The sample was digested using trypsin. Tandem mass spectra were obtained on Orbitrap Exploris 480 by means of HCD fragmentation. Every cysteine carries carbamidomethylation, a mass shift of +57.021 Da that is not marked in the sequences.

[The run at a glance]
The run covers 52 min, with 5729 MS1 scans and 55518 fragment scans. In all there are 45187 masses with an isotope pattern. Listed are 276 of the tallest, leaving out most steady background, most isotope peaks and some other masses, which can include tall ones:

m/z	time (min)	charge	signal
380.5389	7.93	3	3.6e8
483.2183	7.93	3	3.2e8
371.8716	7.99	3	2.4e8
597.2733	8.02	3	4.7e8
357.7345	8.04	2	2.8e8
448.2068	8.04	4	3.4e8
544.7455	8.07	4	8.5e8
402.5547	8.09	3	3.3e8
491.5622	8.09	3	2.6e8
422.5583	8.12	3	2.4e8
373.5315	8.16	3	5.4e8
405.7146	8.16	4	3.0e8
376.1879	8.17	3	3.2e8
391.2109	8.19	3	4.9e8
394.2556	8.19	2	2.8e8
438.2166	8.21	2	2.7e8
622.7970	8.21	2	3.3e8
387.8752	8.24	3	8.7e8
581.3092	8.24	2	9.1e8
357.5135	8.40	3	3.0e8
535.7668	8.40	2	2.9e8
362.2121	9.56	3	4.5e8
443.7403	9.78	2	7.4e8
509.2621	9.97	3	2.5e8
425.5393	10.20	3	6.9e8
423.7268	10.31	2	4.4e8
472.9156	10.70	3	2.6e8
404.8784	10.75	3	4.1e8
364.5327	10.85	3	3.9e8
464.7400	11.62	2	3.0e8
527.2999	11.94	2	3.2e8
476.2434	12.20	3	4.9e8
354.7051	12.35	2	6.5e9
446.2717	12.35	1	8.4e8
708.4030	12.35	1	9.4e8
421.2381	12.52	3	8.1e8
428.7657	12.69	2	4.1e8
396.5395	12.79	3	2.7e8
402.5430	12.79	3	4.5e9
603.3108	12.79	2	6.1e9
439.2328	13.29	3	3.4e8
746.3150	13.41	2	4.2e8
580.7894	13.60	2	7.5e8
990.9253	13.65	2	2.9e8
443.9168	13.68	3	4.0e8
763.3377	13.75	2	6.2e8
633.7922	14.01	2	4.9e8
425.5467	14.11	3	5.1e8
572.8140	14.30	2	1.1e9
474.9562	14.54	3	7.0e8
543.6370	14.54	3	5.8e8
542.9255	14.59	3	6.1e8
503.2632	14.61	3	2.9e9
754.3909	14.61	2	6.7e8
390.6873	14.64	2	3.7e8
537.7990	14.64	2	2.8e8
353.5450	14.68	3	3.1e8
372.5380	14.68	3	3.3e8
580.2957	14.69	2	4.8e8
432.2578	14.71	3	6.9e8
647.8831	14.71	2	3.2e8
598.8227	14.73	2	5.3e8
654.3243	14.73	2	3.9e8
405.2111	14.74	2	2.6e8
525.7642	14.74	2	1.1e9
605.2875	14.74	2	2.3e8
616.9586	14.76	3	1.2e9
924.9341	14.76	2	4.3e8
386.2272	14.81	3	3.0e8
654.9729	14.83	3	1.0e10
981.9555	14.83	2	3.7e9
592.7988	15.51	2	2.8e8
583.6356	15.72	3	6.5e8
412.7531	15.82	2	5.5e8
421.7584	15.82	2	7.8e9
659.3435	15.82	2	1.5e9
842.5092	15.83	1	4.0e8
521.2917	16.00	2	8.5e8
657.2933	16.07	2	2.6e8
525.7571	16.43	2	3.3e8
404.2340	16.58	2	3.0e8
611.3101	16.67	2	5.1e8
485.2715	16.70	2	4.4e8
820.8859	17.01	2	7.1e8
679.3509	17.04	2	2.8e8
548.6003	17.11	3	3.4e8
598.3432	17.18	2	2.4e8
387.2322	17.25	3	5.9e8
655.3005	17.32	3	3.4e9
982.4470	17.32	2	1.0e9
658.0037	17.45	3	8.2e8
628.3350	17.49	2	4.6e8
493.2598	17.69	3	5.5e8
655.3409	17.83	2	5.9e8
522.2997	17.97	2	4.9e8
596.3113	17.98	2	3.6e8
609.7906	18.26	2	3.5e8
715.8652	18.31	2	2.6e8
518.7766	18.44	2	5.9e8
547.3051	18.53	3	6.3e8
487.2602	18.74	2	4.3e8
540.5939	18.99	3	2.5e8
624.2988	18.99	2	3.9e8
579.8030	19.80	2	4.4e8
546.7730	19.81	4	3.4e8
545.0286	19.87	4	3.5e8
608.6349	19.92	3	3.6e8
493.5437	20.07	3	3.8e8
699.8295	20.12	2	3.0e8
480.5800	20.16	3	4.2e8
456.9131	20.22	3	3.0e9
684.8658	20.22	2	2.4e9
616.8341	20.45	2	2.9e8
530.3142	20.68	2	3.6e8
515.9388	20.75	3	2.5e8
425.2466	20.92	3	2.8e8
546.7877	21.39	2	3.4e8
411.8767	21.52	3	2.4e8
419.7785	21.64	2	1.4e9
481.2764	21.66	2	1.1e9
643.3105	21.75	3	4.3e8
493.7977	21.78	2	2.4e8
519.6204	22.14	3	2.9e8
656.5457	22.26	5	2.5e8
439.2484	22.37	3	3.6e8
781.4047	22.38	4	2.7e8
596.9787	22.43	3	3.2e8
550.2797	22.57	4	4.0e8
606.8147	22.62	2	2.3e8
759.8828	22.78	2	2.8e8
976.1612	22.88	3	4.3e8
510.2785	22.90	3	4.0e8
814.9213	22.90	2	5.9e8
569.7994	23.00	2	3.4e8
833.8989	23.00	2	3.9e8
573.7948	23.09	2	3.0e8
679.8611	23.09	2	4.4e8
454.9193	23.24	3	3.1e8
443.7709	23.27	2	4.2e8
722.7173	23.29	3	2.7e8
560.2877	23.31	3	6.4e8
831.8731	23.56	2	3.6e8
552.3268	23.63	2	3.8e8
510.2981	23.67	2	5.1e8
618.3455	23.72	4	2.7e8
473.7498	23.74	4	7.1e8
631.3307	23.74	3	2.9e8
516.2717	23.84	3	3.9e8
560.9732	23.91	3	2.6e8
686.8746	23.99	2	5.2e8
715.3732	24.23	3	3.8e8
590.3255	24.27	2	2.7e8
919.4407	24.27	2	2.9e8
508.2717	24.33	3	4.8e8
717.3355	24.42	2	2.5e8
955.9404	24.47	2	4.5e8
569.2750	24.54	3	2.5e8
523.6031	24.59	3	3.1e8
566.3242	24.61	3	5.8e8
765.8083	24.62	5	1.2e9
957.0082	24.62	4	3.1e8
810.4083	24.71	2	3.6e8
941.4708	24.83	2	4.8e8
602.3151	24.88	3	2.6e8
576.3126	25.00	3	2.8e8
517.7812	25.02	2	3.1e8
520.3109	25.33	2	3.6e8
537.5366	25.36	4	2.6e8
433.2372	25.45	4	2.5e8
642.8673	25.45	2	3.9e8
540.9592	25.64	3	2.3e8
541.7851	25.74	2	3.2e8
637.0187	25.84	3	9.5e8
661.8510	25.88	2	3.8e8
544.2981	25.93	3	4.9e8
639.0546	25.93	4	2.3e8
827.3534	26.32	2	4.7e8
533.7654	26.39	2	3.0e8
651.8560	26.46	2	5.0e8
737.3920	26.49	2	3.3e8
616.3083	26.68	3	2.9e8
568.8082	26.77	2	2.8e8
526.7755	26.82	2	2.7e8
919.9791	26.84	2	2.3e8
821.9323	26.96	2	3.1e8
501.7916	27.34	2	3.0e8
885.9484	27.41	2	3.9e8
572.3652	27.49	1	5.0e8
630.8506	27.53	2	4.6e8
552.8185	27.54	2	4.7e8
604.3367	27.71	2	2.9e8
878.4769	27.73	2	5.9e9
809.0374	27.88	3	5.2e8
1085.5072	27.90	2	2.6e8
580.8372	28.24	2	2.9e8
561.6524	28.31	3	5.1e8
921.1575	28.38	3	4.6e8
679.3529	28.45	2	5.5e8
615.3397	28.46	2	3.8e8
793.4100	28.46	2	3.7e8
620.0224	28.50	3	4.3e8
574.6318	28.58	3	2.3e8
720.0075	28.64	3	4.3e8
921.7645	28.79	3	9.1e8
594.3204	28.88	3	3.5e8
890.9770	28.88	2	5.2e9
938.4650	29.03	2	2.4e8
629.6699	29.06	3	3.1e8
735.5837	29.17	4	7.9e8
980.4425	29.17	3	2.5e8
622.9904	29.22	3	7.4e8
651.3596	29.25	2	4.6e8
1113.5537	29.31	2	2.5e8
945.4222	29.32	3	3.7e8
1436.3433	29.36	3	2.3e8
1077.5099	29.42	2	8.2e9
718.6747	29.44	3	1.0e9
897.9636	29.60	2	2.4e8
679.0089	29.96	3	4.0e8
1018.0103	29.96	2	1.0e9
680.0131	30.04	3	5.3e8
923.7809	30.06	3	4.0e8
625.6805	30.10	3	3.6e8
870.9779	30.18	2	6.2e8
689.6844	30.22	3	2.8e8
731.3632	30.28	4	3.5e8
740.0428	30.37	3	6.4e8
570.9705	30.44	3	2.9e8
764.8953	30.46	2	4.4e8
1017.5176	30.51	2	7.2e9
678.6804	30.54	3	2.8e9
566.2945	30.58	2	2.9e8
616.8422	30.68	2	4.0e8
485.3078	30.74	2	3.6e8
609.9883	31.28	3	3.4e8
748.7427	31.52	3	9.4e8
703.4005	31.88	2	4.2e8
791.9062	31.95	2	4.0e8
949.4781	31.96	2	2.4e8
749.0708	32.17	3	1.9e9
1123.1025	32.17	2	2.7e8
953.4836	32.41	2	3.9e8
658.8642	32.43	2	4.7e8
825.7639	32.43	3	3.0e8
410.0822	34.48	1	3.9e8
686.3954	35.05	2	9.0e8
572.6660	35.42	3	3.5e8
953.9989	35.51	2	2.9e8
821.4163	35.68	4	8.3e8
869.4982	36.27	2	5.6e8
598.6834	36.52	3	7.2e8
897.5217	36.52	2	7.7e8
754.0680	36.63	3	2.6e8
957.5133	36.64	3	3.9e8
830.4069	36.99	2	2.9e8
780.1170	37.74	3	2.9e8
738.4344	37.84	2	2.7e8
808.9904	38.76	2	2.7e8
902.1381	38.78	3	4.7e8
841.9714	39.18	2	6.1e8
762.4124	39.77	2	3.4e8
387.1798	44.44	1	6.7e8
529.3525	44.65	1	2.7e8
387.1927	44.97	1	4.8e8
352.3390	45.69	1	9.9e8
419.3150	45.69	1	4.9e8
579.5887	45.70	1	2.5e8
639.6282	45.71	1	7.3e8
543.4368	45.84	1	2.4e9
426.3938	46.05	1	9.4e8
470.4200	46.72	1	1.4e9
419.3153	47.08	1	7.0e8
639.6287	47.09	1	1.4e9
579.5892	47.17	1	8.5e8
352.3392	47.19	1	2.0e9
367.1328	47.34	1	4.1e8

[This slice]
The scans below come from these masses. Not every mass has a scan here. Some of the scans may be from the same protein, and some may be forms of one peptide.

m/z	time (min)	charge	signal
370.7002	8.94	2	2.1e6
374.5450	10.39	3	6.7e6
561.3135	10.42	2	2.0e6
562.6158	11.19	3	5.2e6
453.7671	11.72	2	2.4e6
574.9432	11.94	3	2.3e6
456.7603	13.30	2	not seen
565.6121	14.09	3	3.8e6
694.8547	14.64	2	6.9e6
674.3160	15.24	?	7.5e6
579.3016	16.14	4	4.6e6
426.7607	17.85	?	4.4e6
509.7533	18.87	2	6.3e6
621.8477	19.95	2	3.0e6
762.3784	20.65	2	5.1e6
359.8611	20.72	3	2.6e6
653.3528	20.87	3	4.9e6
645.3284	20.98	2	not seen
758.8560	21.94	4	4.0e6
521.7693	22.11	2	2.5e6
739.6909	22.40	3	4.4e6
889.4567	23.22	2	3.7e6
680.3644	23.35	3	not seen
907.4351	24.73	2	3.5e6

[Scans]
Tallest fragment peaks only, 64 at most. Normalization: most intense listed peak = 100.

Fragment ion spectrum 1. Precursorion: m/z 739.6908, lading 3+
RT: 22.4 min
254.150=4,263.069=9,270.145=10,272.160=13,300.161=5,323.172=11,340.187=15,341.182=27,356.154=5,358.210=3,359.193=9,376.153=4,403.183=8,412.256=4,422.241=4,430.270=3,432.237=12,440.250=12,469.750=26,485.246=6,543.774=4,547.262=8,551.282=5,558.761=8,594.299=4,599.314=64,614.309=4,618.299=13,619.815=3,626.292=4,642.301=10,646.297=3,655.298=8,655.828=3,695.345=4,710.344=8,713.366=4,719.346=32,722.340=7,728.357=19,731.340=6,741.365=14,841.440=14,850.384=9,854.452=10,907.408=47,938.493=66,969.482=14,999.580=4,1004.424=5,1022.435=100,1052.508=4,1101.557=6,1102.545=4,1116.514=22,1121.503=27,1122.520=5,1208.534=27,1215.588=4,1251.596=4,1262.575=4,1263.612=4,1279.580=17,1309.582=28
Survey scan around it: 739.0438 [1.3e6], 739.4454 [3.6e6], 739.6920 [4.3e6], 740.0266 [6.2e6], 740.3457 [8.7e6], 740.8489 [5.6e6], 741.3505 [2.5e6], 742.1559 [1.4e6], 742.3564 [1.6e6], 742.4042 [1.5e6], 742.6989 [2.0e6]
Potential peptides:
- GQFGH(+15.99)VVIDM(+15.99)YPLEPGSNPK	65%
- anything else	35%
Fragment annotation:
263.069	int(DM(+15.99))
300.161	y6++
340.187	int(PLE)
341.182	y3-NH3
356.154	int(PGSN)
358.210	y3
376.153	int(IDM(+15.99))
469.750	y9++
485.246	b9++
551.282	y10++
558.761	b10++
599.314	y6
642.301	b6
710.344	y7-H2O
728.357	y7
741.365	b7
841.440	y8
854.452	b8
938.493	y9
969.482	b9
1101.557	y10
1116.514	b10
1279.580	b11

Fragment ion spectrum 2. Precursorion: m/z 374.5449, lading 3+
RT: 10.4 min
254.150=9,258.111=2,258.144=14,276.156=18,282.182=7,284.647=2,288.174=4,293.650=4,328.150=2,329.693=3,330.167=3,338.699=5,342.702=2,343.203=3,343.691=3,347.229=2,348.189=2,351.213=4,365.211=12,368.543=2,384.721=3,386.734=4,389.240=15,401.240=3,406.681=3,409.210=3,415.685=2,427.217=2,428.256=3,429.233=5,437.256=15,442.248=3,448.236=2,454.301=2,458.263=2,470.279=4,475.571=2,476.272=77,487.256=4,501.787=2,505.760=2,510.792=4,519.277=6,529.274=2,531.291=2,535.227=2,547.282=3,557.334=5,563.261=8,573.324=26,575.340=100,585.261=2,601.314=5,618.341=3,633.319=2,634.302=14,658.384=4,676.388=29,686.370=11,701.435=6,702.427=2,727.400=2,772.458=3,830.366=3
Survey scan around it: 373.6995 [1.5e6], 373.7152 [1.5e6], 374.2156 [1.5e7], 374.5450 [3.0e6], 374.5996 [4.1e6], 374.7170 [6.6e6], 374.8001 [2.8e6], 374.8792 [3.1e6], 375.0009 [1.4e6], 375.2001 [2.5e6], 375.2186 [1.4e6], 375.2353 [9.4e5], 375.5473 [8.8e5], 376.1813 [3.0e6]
Potential peptides:
- TFTAKPETVK	99%
Fragment annotation:
328.150	int(PET)
330.167	int(ETV)
342.702	y6-NH3++
347.229	y3
351.213	y6++
368.543	precursor-H2O+++
386.734	y7++
427.217	int(PETV)
428.256	y8-H2O++
437.256	y8++
458.263	y4-H2O
476.272	y4
501.787	y9-H2O++
510.792	y9++
531.291	b5-H2O
573.324	y5
772.458	y7

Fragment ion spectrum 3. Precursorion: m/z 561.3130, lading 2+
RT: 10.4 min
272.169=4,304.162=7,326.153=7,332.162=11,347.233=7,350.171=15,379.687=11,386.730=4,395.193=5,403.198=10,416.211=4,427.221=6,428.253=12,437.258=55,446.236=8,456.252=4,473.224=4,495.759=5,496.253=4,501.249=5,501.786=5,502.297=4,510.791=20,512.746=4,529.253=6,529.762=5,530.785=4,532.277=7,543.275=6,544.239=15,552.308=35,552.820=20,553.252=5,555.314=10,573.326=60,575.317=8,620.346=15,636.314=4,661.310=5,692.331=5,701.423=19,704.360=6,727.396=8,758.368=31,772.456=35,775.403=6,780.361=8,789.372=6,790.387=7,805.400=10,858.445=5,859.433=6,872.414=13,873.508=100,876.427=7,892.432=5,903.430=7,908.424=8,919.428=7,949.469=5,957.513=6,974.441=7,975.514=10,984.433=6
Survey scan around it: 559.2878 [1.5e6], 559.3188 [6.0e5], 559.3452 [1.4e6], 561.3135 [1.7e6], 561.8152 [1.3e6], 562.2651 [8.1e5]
Same neutral mass as scan 2, in a different charge state and at about the same time. The peaks in common include scan 2's y3, y5, y7, y7++, y8++ and y9++.
Potential peptides:
- TFTAKPETVK	99%
Fragment annotation:
332.162	b3-H2O
347.233	y3
350.171	b3
379.687	b7-NH3++
386.730	y7++
403.198	b4-H2O
427.221	int(PETV)
428.253	y8-H2O++
437.258	y8++
501.786	y9-H2O++
510.791	y9++
532.277	b5-NH3
552.308	precursor-H2O++
555.314	y5-H2O
573.326	y5
701.423	y6
758.368	b7-NH3
772.456	y7
775.403	b7
858.445	b8-H2O
859.433	b8-NH3
873.508	y8
957.513	b9-H2O
975.514	b9

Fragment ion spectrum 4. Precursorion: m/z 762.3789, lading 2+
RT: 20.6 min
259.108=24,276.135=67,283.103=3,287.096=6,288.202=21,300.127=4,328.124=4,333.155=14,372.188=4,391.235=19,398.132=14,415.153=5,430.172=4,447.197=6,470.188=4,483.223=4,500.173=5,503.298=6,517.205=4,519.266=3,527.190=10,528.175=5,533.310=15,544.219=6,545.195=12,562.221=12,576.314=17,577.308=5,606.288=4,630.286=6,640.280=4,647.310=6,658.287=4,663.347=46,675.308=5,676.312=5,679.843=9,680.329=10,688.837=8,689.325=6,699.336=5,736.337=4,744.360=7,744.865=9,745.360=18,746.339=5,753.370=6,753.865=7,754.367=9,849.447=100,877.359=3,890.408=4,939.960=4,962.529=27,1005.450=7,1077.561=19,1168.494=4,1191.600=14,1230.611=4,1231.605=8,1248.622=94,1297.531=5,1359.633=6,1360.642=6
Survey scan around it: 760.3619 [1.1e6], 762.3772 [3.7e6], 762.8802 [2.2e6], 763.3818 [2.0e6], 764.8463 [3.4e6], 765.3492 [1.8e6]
Potential peptides:
- FQGNDISVSGQFPK	99%
Fragment annotation:
259.108	b2-NH3
276.135	b2
287.096	int(GND)
333.155	b3
372.188	int(VSGQ)
391.235	y3
430.172	b4-NH3
447.197	b4
544.219	b5-H2O
545.195	b5-NH3
562.221	b5
576.314	y5
658.287	b6-NH3
663.347	y6
675.308	b6
679.843	y13-H2O++
680.329	y13-NH3++
688.837	y13++
753.370	precursor-H2O++
753.865	precursor-NH3++
754.367	precursor-NH3++ isotope
849.447	y8
962.529	y9
1077.561	y10
1191.600	y11
1230.611	y12-H2O
1231.605	y12-NH3
1248.622	y12
1359.633	b13-H2O
1360.642	b13-H2O isotope

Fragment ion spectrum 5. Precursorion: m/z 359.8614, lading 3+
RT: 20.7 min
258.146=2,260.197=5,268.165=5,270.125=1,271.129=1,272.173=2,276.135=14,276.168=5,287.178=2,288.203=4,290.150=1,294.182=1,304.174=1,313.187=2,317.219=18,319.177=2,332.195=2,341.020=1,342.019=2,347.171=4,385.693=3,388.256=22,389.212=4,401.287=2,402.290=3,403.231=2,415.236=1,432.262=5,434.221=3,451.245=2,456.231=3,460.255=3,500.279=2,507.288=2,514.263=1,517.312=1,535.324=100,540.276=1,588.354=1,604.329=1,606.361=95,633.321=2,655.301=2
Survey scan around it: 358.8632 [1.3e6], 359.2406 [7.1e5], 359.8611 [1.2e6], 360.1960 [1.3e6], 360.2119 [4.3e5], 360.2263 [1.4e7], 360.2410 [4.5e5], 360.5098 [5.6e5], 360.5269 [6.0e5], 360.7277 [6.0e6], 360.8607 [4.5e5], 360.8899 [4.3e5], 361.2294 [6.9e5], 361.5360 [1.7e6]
Potential peptides:
- RADEAQFLK	45%
- anything else	55%
Fragment annotation:
260.197	y2
268.165	y4++
276.135	int(QF)
347.171	int(AQF)
517.312	y4-H2O
535.324	y4
606.361	y5
Probably co-isolated: LAFAGLK, charge 2, m/z 360.23; its peaks: y3 317.219, b3 332.195, y4 388.256, b4 403.231, b5 460.255

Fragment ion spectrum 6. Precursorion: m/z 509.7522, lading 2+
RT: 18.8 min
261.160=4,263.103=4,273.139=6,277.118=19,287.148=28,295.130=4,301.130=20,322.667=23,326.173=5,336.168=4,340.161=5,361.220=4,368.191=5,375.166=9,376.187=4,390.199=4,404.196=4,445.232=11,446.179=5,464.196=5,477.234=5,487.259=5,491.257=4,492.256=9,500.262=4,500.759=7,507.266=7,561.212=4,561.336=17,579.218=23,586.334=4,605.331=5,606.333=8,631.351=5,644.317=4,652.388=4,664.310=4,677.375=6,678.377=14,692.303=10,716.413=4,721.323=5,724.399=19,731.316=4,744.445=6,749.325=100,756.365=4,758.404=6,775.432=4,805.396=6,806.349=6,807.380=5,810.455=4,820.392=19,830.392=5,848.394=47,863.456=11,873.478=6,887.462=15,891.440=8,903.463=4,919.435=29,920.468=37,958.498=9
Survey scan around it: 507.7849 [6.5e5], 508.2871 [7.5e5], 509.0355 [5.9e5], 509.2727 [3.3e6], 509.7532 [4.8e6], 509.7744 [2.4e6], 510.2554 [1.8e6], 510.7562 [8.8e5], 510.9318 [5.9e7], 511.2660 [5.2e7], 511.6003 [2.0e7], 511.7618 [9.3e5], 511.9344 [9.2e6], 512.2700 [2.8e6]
Potential peptides:
- DGIVCVAER	25%
- anything else	75%
Fragment annotation:
644.317	b6
903.463	y8

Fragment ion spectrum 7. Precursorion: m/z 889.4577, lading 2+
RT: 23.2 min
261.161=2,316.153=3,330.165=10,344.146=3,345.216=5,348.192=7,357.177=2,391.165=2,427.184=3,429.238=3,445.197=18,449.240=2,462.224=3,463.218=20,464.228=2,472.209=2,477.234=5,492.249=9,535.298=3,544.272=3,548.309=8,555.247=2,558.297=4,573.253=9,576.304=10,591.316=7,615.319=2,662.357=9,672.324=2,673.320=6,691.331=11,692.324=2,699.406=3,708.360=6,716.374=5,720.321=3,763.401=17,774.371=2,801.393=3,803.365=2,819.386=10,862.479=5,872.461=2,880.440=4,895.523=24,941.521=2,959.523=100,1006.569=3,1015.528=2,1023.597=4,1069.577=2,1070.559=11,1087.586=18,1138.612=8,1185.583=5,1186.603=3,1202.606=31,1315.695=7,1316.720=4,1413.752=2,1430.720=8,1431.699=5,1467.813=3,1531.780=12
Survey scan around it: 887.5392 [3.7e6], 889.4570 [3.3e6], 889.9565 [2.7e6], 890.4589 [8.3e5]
Potential peptides:
- FVTDLDQPVTAVM(+15.99)TPK	99%
Fragment annotation:
316.153	int(VTD)
330.165	int(TDL)
344.146	int(DLD)
345.216	y3
348.192	b3
357.177	int(LDQ)
429.238	int(VTDL)
445.197	int(TDLD)
463.218	b4
492.249	y4
535.298	y10-H2O++
548.309	a5
558.297	b5-H2O
576.304	b5
591.316	y5
615.319	int(PVTAVM(+15.99))
662.357	y6
673.320	b6-H2O
691.331	b6
699.406	y7-CH4SO
763.401	y7
801.393	b7-H2O
819.386	b7
862.479	y8
880.440	precursor-H2O++
895.523	y9-CH4SO
941.521	y9-H2O
959.523	y9
1015.528	b9
1069.577	y10-H2O
1070.559	y10-NH3
1087.586	y10
1138.612	y11-CH4SO
1185.583	y11-NH3
1202.606	y11
1315.695	y12
1430.720	y13
1531.780	y14

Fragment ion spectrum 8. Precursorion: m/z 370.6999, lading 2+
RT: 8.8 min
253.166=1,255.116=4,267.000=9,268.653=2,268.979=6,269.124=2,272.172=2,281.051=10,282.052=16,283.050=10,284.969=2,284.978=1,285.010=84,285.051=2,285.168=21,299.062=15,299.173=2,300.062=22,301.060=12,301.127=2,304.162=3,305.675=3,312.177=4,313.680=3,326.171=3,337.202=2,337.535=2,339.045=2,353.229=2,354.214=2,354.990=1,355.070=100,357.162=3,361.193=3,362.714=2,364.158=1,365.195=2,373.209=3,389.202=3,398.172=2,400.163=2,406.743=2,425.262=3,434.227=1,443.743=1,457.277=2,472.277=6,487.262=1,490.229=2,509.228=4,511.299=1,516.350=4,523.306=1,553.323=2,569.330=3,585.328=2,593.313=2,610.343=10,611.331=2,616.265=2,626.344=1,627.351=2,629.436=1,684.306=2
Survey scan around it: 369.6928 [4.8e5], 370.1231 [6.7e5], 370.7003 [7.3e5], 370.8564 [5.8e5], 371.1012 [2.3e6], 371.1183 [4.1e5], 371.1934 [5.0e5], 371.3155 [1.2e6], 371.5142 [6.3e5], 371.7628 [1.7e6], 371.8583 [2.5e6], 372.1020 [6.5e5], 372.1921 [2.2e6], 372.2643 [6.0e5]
Potential peptides:
- NGVPPEK	55%
- NGPVPEK	30%
- anything else	15%
Fragment annotation under the best match:
285.168	y5++
313.680	y6++
373.209	y3
569.330	y5
626.344	y6

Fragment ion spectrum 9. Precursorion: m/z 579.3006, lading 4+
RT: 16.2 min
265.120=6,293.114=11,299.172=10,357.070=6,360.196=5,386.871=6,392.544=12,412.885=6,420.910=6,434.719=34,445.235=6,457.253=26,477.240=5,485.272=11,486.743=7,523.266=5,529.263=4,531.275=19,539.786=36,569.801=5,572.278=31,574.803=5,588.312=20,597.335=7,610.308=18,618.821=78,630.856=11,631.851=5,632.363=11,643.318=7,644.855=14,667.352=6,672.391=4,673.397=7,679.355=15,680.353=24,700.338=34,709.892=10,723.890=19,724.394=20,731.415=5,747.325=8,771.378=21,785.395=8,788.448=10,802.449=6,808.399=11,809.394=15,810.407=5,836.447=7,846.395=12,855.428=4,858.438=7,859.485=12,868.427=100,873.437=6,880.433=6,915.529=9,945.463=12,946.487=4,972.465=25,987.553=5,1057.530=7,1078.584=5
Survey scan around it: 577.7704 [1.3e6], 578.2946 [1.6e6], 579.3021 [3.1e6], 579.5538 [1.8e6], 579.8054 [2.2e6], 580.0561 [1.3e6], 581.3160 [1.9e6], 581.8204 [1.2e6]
Potential peptides: unassigned

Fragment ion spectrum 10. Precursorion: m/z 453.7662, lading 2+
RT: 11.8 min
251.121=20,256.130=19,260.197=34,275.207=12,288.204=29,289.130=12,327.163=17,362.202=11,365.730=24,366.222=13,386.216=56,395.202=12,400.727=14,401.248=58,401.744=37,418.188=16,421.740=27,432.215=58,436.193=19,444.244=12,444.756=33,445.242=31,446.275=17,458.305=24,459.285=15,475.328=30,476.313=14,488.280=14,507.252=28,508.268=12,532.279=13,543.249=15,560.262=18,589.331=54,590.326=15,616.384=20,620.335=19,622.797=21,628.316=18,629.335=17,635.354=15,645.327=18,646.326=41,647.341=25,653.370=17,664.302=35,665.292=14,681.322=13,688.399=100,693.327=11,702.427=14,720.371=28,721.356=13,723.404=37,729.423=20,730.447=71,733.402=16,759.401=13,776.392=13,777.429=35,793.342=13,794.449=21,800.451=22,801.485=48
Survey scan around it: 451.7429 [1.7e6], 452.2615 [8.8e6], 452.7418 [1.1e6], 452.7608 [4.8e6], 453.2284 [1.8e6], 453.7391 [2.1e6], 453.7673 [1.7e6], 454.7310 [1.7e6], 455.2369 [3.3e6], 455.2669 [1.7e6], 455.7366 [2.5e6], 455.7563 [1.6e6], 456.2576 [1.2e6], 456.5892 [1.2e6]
Potential peptides:
- EKSSISKK	40%
- anything else	60%
Fragment annotation:
275.207	y2
327.163	b3-H2O
432.215	b4
444.756	precursor-H2O++
458.305	y4-NH3
475.328	y4

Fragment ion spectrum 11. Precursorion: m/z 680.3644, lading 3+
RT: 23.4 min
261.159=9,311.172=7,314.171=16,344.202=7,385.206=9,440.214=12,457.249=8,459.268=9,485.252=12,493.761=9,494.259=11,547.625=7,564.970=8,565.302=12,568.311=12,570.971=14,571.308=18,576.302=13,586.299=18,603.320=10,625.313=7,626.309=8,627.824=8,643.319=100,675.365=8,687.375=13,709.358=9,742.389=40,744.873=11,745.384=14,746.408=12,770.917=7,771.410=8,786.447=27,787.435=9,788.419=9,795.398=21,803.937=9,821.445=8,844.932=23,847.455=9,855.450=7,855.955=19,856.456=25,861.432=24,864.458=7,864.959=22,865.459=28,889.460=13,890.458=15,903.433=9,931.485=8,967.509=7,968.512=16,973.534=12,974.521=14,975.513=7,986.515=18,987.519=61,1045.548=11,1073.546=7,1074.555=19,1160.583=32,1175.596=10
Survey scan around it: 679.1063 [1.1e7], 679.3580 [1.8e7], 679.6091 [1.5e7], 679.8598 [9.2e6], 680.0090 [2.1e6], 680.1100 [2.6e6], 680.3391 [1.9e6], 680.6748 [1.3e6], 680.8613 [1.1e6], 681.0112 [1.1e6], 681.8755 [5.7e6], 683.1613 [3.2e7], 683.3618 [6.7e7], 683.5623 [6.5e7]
Potential peptides:
- ELAIEFSRVTEAAALAGYK	40%
- anything else	60%
Fragment annotation:
314.171	b3
565.302	b10-NH3++
709.358	b13++
742.389	y14++
744.873	b14++
856.456	b17-H2O++
865.459	b17++
890.458	y17-NH3++
1045.548	b9

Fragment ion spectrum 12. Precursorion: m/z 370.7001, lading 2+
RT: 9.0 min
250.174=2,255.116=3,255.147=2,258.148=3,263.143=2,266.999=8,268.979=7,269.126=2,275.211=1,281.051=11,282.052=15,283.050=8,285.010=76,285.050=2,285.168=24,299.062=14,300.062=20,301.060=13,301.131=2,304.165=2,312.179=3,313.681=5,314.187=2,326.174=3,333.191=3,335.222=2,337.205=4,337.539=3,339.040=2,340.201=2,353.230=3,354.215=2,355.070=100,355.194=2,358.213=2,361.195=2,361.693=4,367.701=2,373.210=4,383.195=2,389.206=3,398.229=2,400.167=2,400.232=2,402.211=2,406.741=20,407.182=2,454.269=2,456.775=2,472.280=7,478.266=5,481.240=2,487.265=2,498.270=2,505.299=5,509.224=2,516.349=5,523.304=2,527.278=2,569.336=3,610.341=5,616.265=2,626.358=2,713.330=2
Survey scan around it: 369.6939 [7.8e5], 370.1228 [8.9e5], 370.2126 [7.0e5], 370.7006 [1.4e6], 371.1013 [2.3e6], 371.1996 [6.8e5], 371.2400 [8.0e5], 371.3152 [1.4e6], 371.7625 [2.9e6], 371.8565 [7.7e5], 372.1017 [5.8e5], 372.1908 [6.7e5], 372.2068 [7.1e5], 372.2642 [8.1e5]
Potential peptides:
- NGPVPEK	60%
- NGVPPEK	15%
- anything else	25%
Fragment annotation under the best match:
258.148	y2-H2O
269.126	b3
285.168	y5++
313.681	y6++
355.194	y3-H2O
361.693	precursor-H2O++
373.210	y3
454.269	y4-H2O
472.280	y4
569.336	y5
626.358	y6

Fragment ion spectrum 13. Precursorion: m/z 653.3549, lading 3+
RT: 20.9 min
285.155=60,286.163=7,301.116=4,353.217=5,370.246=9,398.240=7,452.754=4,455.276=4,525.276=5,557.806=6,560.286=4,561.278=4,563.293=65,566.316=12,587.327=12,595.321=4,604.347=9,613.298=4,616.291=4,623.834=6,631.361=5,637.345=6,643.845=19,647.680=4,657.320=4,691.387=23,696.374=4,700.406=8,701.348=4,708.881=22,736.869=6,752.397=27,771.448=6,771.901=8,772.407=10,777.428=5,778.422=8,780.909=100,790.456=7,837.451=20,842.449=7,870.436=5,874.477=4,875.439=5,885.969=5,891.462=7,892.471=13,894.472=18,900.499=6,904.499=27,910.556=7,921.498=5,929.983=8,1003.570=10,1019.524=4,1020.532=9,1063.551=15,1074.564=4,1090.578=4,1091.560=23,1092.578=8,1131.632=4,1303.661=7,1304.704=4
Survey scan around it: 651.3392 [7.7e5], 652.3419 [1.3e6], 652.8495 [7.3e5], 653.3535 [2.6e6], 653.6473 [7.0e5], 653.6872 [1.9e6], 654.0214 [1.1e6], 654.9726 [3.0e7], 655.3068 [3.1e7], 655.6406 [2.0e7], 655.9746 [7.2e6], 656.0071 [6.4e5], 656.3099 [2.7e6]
Potential peptides:
- VANLGSLGDQVNVKPGYAR	99%
Fragment annotation:
285.155	b3
301.116	int(GDQ)
370.246	a4
398.240	b4
452.754	y8++
557.806	y10-NH3++
563.293	y5
566.316	y10++
623.834	y11++
647.680	precursor-NH3+++
691.387	y6
708.881	y13++
752.397	y14++
771.901	y15-H2O++
772.407	y15-H2O++ isotope
780.909	y15++
790.456	y7
837.451	y16++
892.471	b18++
894.472	y17++
904.499	y8
929.983	y18++
1003.570	y9
1131.632	y10
1303.661	y12

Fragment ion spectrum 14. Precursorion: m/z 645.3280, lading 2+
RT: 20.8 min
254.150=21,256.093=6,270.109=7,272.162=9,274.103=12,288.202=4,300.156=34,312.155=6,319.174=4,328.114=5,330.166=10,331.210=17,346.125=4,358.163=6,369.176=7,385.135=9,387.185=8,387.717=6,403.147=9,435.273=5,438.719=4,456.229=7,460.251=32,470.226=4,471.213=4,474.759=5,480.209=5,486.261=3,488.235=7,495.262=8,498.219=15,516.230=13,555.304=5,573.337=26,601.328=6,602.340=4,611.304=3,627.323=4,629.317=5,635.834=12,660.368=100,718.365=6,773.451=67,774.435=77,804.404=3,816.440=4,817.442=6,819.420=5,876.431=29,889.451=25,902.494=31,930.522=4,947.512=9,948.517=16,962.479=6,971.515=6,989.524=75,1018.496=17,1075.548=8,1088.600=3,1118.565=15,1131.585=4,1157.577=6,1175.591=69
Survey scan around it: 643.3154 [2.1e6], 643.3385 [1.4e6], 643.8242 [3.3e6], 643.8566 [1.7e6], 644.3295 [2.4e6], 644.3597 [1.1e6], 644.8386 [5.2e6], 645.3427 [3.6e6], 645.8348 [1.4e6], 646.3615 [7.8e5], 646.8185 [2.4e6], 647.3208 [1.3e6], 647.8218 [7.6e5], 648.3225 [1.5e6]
Potential peptides:
- GTLEDPNQFIR	99%
Fragment annotation:
254.150	b3-H2O
272.162	b3
288.202	y2
358.163	int(LED)
387.717	y6++
435.273	y3
488.235	a5
498.219	b5-H2O
516.230	b5
774.435	y6
889.451	y7
1018.496	y8
1131.585	y9
Probably co-isolated: IGESELSIEVGR, charge 2, m/z 644.84; its peaks: b3 300.156, y3 331.210, b4 387.185, y4 460.251, y5 573.337, b6 629.317, y6 660.368, y7 773.451, y8 902.494, y9 989.524, y10 1118.565, y11 1175.591

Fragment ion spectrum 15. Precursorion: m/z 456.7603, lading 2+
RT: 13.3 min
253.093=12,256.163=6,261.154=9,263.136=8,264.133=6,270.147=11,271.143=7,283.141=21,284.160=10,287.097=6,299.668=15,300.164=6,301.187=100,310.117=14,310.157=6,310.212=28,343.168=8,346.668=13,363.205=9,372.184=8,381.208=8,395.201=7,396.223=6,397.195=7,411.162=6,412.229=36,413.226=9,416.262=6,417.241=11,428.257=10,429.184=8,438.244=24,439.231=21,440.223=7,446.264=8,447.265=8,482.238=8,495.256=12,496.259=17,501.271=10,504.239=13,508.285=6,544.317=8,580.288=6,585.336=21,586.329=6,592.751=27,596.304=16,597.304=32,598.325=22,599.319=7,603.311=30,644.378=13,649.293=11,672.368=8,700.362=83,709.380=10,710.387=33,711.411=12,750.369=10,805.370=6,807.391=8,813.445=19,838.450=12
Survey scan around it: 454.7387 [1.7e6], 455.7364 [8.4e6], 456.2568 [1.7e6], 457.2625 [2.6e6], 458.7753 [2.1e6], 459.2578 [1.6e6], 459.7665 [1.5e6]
Potential peptides:
- VLPDAEIR	95%
Fragment annotation:
310.212	b3
417.241	y3
603.311	y5
700.362	y6
813.445	y7

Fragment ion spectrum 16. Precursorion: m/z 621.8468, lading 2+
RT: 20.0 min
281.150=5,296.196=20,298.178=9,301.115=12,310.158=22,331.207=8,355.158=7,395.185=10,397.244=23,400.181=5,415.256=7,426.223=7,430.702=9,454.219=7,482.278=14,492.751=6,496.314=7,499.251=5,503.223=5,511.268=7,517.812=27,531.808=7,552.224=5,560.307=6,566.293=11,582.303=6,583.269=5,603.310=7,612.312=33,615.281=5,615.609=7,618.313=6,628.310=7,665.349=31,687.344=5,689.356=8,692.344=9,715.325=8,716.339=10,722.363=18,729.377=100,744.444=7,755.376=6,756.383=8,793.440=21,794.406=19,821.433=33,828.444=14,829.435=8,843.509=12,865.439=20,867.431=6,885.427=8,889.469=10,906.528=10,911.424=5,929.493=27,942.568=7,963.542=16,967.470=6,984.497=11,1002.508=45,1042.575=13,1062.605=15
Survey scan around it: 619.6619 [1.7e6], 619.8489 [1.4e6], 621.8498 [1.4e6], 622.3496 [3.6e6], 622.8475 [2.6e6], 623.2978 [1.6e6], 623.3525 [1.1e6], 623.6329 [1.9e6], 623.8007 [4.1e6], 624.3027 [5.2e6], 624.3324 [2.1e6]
Potential peptides:
- VTITVPAADVEK	90%
Fragment annotation:
296.196	b3-H2O
298.178	int(TVP)
397.244	b4-H2O
415.256	b4
496.314	b5-H2O
583.269	int(PAADVE)
729.377	y7
828.444	y8
929.493	y9
1042.575	y10

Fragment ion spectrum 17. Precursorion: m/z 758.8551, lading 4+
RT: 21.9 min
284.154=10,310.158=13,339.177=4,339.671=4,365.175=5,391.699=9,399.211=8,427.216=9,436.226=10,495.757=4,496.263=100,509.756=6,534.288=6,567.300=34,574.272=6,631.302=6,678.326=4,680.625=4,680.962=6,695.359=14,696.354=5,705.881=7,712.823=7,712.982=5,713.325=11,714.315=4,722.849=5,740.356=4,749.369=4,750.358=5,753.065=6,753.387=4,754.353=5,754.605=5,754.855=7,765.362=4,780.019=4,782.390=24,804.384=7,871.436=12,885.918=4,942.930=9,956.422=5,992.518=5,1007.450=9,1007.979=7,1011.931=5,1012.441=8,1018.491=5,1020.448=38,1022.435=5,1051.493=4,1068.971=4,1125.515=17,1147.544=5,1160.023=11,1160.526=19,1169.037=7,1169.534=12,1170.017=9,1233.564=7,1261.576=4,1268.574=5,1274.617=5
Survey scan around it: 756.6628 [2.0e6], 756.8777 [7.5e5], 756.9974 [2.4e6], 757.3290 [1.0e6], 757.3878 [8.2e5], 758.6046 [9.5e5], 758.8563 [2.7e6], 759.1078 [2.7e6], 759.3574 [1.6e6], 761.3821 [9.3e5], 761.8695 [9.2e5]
Potential peptides: unidentified

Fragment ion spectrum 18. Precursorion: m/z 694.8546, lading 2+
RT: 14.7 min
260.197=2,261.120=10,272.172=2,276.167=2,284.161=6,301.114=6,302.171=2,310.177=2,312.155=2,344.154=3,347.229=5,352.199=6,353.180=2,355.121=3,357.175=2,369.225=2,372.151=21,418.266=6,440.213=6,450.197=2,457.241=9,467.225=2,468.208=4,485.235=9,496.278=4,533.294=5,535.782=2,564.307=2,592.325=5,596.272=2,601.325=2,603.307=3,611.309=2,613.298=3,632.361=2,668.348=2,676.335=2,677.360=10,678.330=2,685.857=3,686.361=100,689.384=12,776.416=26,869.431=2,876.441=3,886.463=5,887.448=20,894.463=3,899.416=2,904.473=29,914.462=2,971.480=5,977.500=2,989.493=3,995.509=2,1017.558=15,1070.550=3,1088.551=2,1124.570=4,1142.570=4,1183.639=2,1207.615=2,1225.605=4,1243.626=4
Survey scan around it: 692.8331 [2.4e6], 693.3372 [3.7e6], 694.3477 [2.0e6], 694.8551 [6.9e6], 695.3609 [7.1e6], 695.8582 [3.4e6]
Potential peptides:
- AGDQIQSGVDASIK	99%
Fragment annotation:
260.197	y2
301.114	int(GDQ)
344.154	a4
347.229	y3
355.121	b4-NH3
357.175	int(DQI)
372.151	b4
418.266	y4
457.241	a5
467.225	b5-H2O
468.208	b5-NH3
485.235	b5
533.294	y5
564.307	y11-H2O++
596.272	b6-NH3
613.298	b6
632.361	y6
685.857	precursor-H2O++
689.384	y7
776.416	y8
886.463	y9-H2O
887.448	y9-NH3
904.473	y9
1017.558	y10
1243.626	y12-NH3

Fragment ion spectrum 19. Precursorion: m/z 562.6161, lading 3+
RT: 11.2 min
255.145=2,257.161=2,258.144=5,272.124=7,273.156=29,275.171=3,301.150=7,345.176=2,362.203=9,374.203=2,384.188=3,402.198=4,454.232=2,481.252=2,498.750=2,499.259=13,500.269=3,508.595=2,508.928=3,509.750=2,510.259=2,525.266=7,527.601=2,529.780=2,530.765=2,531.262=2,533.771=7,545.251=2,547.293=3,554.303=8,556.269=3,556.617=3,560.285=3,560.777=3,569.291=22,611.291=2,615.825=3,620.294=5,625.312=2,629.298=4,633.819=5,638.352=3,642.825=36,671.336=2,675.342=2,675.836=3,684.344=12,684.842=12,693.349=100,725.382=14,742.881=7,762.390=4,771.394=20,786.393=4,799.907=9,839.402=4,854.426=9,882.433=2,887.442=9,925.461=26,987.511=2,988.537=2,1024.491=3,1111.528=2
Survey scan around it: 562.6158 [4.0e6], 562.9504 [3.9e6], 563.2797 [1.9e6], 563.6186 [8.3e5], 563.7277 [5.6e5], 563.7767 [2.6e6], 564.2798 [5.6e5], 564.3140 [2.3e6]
Potential peptides:
- SGGVTFAARPQDHSQK	99%
Fragment annotation:
257.161	y2-H2O
258.144	y2-NH3
273.156	a4
275.171	y2
301.150	b4
345.176	y3-NH3
362.203	y3
374.203	a5
384.188	b5-H2O
402.198	b5
481.252	y4-H2O
499.259	y4
533.771	y9++
556.617	precursor-H2O+++
560.285	y10-H2O++
560.777	y10-NH3++
569.291	y10++
633.819	y11-H2O++
642.825	y11++
684.344	y12-H2O++
684.842	y12-NH3++
693.349	y12++
742.881	y13++
762.390	y14-H2O++
771.394	y14++
799.907	y15++
839.402	y7
Probably co-isolated: AEAESLYQSK, charge 2, m/z 563.27; its peaks: b3 272.124, y4 525.266, y5 638.352, y6 725.382, y7 854.426, y8 925.461

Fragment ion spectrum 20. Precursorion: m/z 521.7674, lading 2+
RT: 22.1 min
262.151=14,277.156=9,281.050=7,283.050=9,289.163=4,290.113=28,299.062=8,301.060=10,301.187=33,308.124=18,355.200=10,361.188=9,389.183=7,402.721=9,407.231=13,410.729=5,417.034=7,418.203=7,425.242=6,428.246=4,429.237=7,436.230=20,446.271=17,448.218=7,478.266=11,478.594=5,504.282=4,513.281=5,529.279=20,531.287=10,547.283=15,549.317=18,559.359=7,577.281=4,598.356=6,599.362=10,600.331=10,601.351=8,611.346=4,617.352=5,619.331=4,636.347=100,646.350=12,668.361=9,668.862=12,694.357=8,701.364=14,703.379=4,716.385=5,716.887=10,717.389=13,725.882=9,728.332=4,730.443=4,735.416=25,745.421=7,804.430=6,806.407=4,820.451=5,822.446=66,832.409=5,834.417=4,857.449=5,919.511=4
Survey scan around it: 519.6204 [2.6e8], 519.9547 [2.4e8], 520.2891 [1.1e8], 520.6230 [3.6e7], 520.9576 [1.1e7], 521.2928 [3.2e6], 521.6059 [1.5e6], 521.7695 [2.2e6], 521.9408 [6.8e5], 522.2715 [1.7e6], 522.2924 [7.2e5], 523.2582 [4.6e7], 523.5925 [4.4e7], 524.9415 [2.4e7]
Potential peptides:
- GYSVSIFNR	99%
Fragment annotation:
289.163	y2
290.113	b3-H2O
308.124	b3
389.183	b4-H2O
402.721	y7-H2O++
436.230	y3
549.317	y4
636.347	y5
735.416	y6
804.430	y7-H2O
822.446	y7

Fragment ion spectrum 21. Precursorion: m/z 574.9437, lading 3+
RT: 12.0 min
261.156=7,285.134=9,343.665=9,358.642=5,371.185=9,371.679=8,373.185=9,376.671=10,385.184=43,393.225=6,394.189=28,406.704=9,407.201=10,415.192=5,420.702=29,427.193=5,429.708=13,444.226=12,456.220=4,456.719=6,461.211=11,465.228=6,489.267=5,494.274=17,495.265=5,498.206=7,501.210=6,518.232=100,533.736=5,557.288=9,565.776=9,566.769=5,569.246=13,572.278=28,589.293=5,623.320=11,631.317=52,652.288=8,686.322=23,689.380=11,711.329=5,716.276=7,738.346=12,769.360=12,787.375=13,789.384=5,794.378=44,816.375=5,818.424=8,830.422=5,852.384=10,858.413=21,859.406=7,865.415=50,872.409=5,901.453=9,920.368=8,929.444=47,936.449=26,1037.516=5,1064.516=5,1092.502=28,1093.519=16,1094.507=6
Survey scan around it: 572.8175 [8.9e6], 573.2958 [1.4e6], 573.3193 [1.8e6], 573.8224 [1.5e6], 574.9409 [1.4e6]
Potential peptides:
- DEVIGACIAGFEGAWK	40%
- anything else	60%
Fragment annotation:
444.226	y4-NH3
572.278	y5-H2O
794.378	y7
858.413	b8
865.415	y8
929.444	b9

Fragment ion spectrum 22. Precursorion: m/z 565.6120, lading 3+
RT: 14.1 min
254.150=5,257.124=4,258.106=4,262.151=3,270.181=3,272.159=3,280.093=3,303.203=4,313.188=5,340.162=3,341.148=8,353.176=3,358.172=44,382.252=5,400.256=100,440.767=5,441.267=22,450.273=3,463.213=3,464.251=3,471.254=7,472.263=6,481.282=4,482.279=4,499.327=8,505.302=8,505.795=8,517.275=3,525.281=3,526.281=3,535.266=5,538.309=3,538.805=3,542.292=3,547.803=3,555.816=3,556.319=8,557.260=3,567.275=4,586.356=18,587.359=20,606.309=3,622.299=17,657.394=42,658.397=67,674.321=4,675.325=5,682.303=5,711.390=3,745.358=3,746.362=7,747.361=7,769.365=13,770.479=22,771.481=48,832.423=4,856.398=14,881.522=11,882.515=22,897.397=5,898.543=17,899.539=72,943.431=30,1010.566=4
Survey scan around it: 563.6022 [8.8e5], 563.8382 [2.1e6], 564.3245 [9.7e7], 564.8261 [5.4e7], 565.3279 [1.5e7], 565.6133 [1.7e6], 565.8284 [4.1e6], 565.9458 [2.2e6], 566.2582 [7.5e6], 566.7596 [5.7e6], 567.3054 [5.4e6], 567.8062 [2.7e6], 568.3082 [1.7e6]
Potential peptides:
- LKDLEAQSQDGTFDK	60%
- anything else	40%
Fragment annotation:
567.275	y5
682.303	y6
897.397	y8
Probably co-isolated: TQQIASVPVGK, charge 2, m/z 564.32; its peaks: y3 303.203, b3 358.172, y4 400.256, b4 471.254, y5 499.327, b5 542.292, y6 586.356, y7 657.394, y8 770.479

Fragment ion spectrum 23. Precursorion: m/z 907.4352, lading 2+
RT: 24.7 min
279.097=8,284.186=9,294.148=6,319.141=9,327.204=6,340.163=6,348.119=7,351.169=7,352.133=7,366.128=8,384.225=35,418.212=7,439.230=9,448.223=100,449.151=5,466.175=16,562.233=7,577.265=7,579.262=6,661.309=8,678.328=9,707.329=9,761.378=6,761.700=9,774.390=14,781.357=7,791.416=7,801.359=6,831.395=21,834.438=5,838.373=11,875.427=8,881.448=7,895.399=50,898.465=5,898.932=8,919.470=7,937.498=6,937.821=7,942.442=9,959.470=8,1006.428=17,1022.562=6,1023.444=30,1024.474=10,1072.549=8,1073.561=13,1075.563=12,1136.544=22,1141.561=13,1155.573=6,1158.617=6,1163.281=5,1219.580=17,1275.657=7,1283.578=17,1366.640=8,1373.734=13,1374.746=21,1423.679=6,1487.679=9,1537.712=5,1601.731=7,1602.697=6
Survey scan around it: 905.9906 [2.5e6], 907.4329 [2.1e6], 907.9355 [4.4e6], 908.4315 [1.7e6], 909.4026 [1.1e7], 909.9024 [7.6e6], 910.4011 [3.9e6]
Potential peptides:
- VINGFM(+15.99)IQGGGFEPGM(+15.99)K	99%
Fragment annotation:
294.148	y2
319.141	int(NGF)
327.204	b3
351.169	y3
352.133	int(GFM(+15.99))
384.225	b4
448.223	y4
466.175	int(NGFM(+15.99))
577.265	y5
661.309	b6-NH3
678.328	b6
774.390	b7-NH3
781.357	y7
791.416	b7
801.359	y15++
831.395	y9-CH4SO
838.373	y8
895.399	y9
898.932	precursor-NH3++
919.470	b8
959.470	b9-NH3
1006.428	y10-NH3
1072.549	y11-CH4SO
1136.544	y11
1219.580	b12-H2O
1283.578	y12
1366.640	b13
1487.679	y14
1537.712	y15-CH4SO

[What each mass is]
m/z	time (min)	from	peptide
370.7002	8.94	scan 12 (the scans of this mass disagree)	NGPVPEK (uncertain)
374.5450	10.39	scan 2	TFTAKPETVK
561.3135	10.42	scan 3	TFTAKPETVK
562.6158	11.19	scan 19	SGGVTFAARPQDHSQK
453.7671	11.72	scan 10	EKSSISKK (only a guess)
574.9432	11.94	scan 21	DEVIGACIAGFEGAWK (only a guess)
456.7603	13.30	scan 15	VLPDAEIR
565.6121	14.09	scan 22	LKDLEAQSQDGTFDK (uncertain)
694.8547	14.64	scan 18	AGDQIQSGVDASIK
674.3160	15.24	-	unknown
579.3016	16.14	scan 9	unknown
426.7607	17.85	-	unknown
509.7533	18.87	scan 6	DGIVCVAER (only a guess)
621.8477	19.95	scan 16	VTITVPAADVEK
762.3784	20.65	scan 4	FQGNDISVSGQFPK
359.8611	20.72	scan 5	RADEAQFLK (only a guess)
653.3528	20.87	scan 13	VANLGSLGDQVNVKPGYAR
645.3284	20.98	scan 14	GTLEDPNQFIR
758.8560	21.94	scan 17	unknown
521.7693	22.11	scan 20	GYSVSIFNR
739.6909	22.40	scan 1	GQFGH(+15.99)VVIDM(+15.99)YPLEPGSNPK (uncertain)
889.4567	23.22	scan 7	FVTDLDQPVTAVM(+15.99)TPK
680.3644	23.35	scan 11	ELAIEFSRVTEAAALAGYK (only a guess)
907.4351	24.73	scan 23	VINGFM(+15.99)IQGGGFEPGM(+15.99)K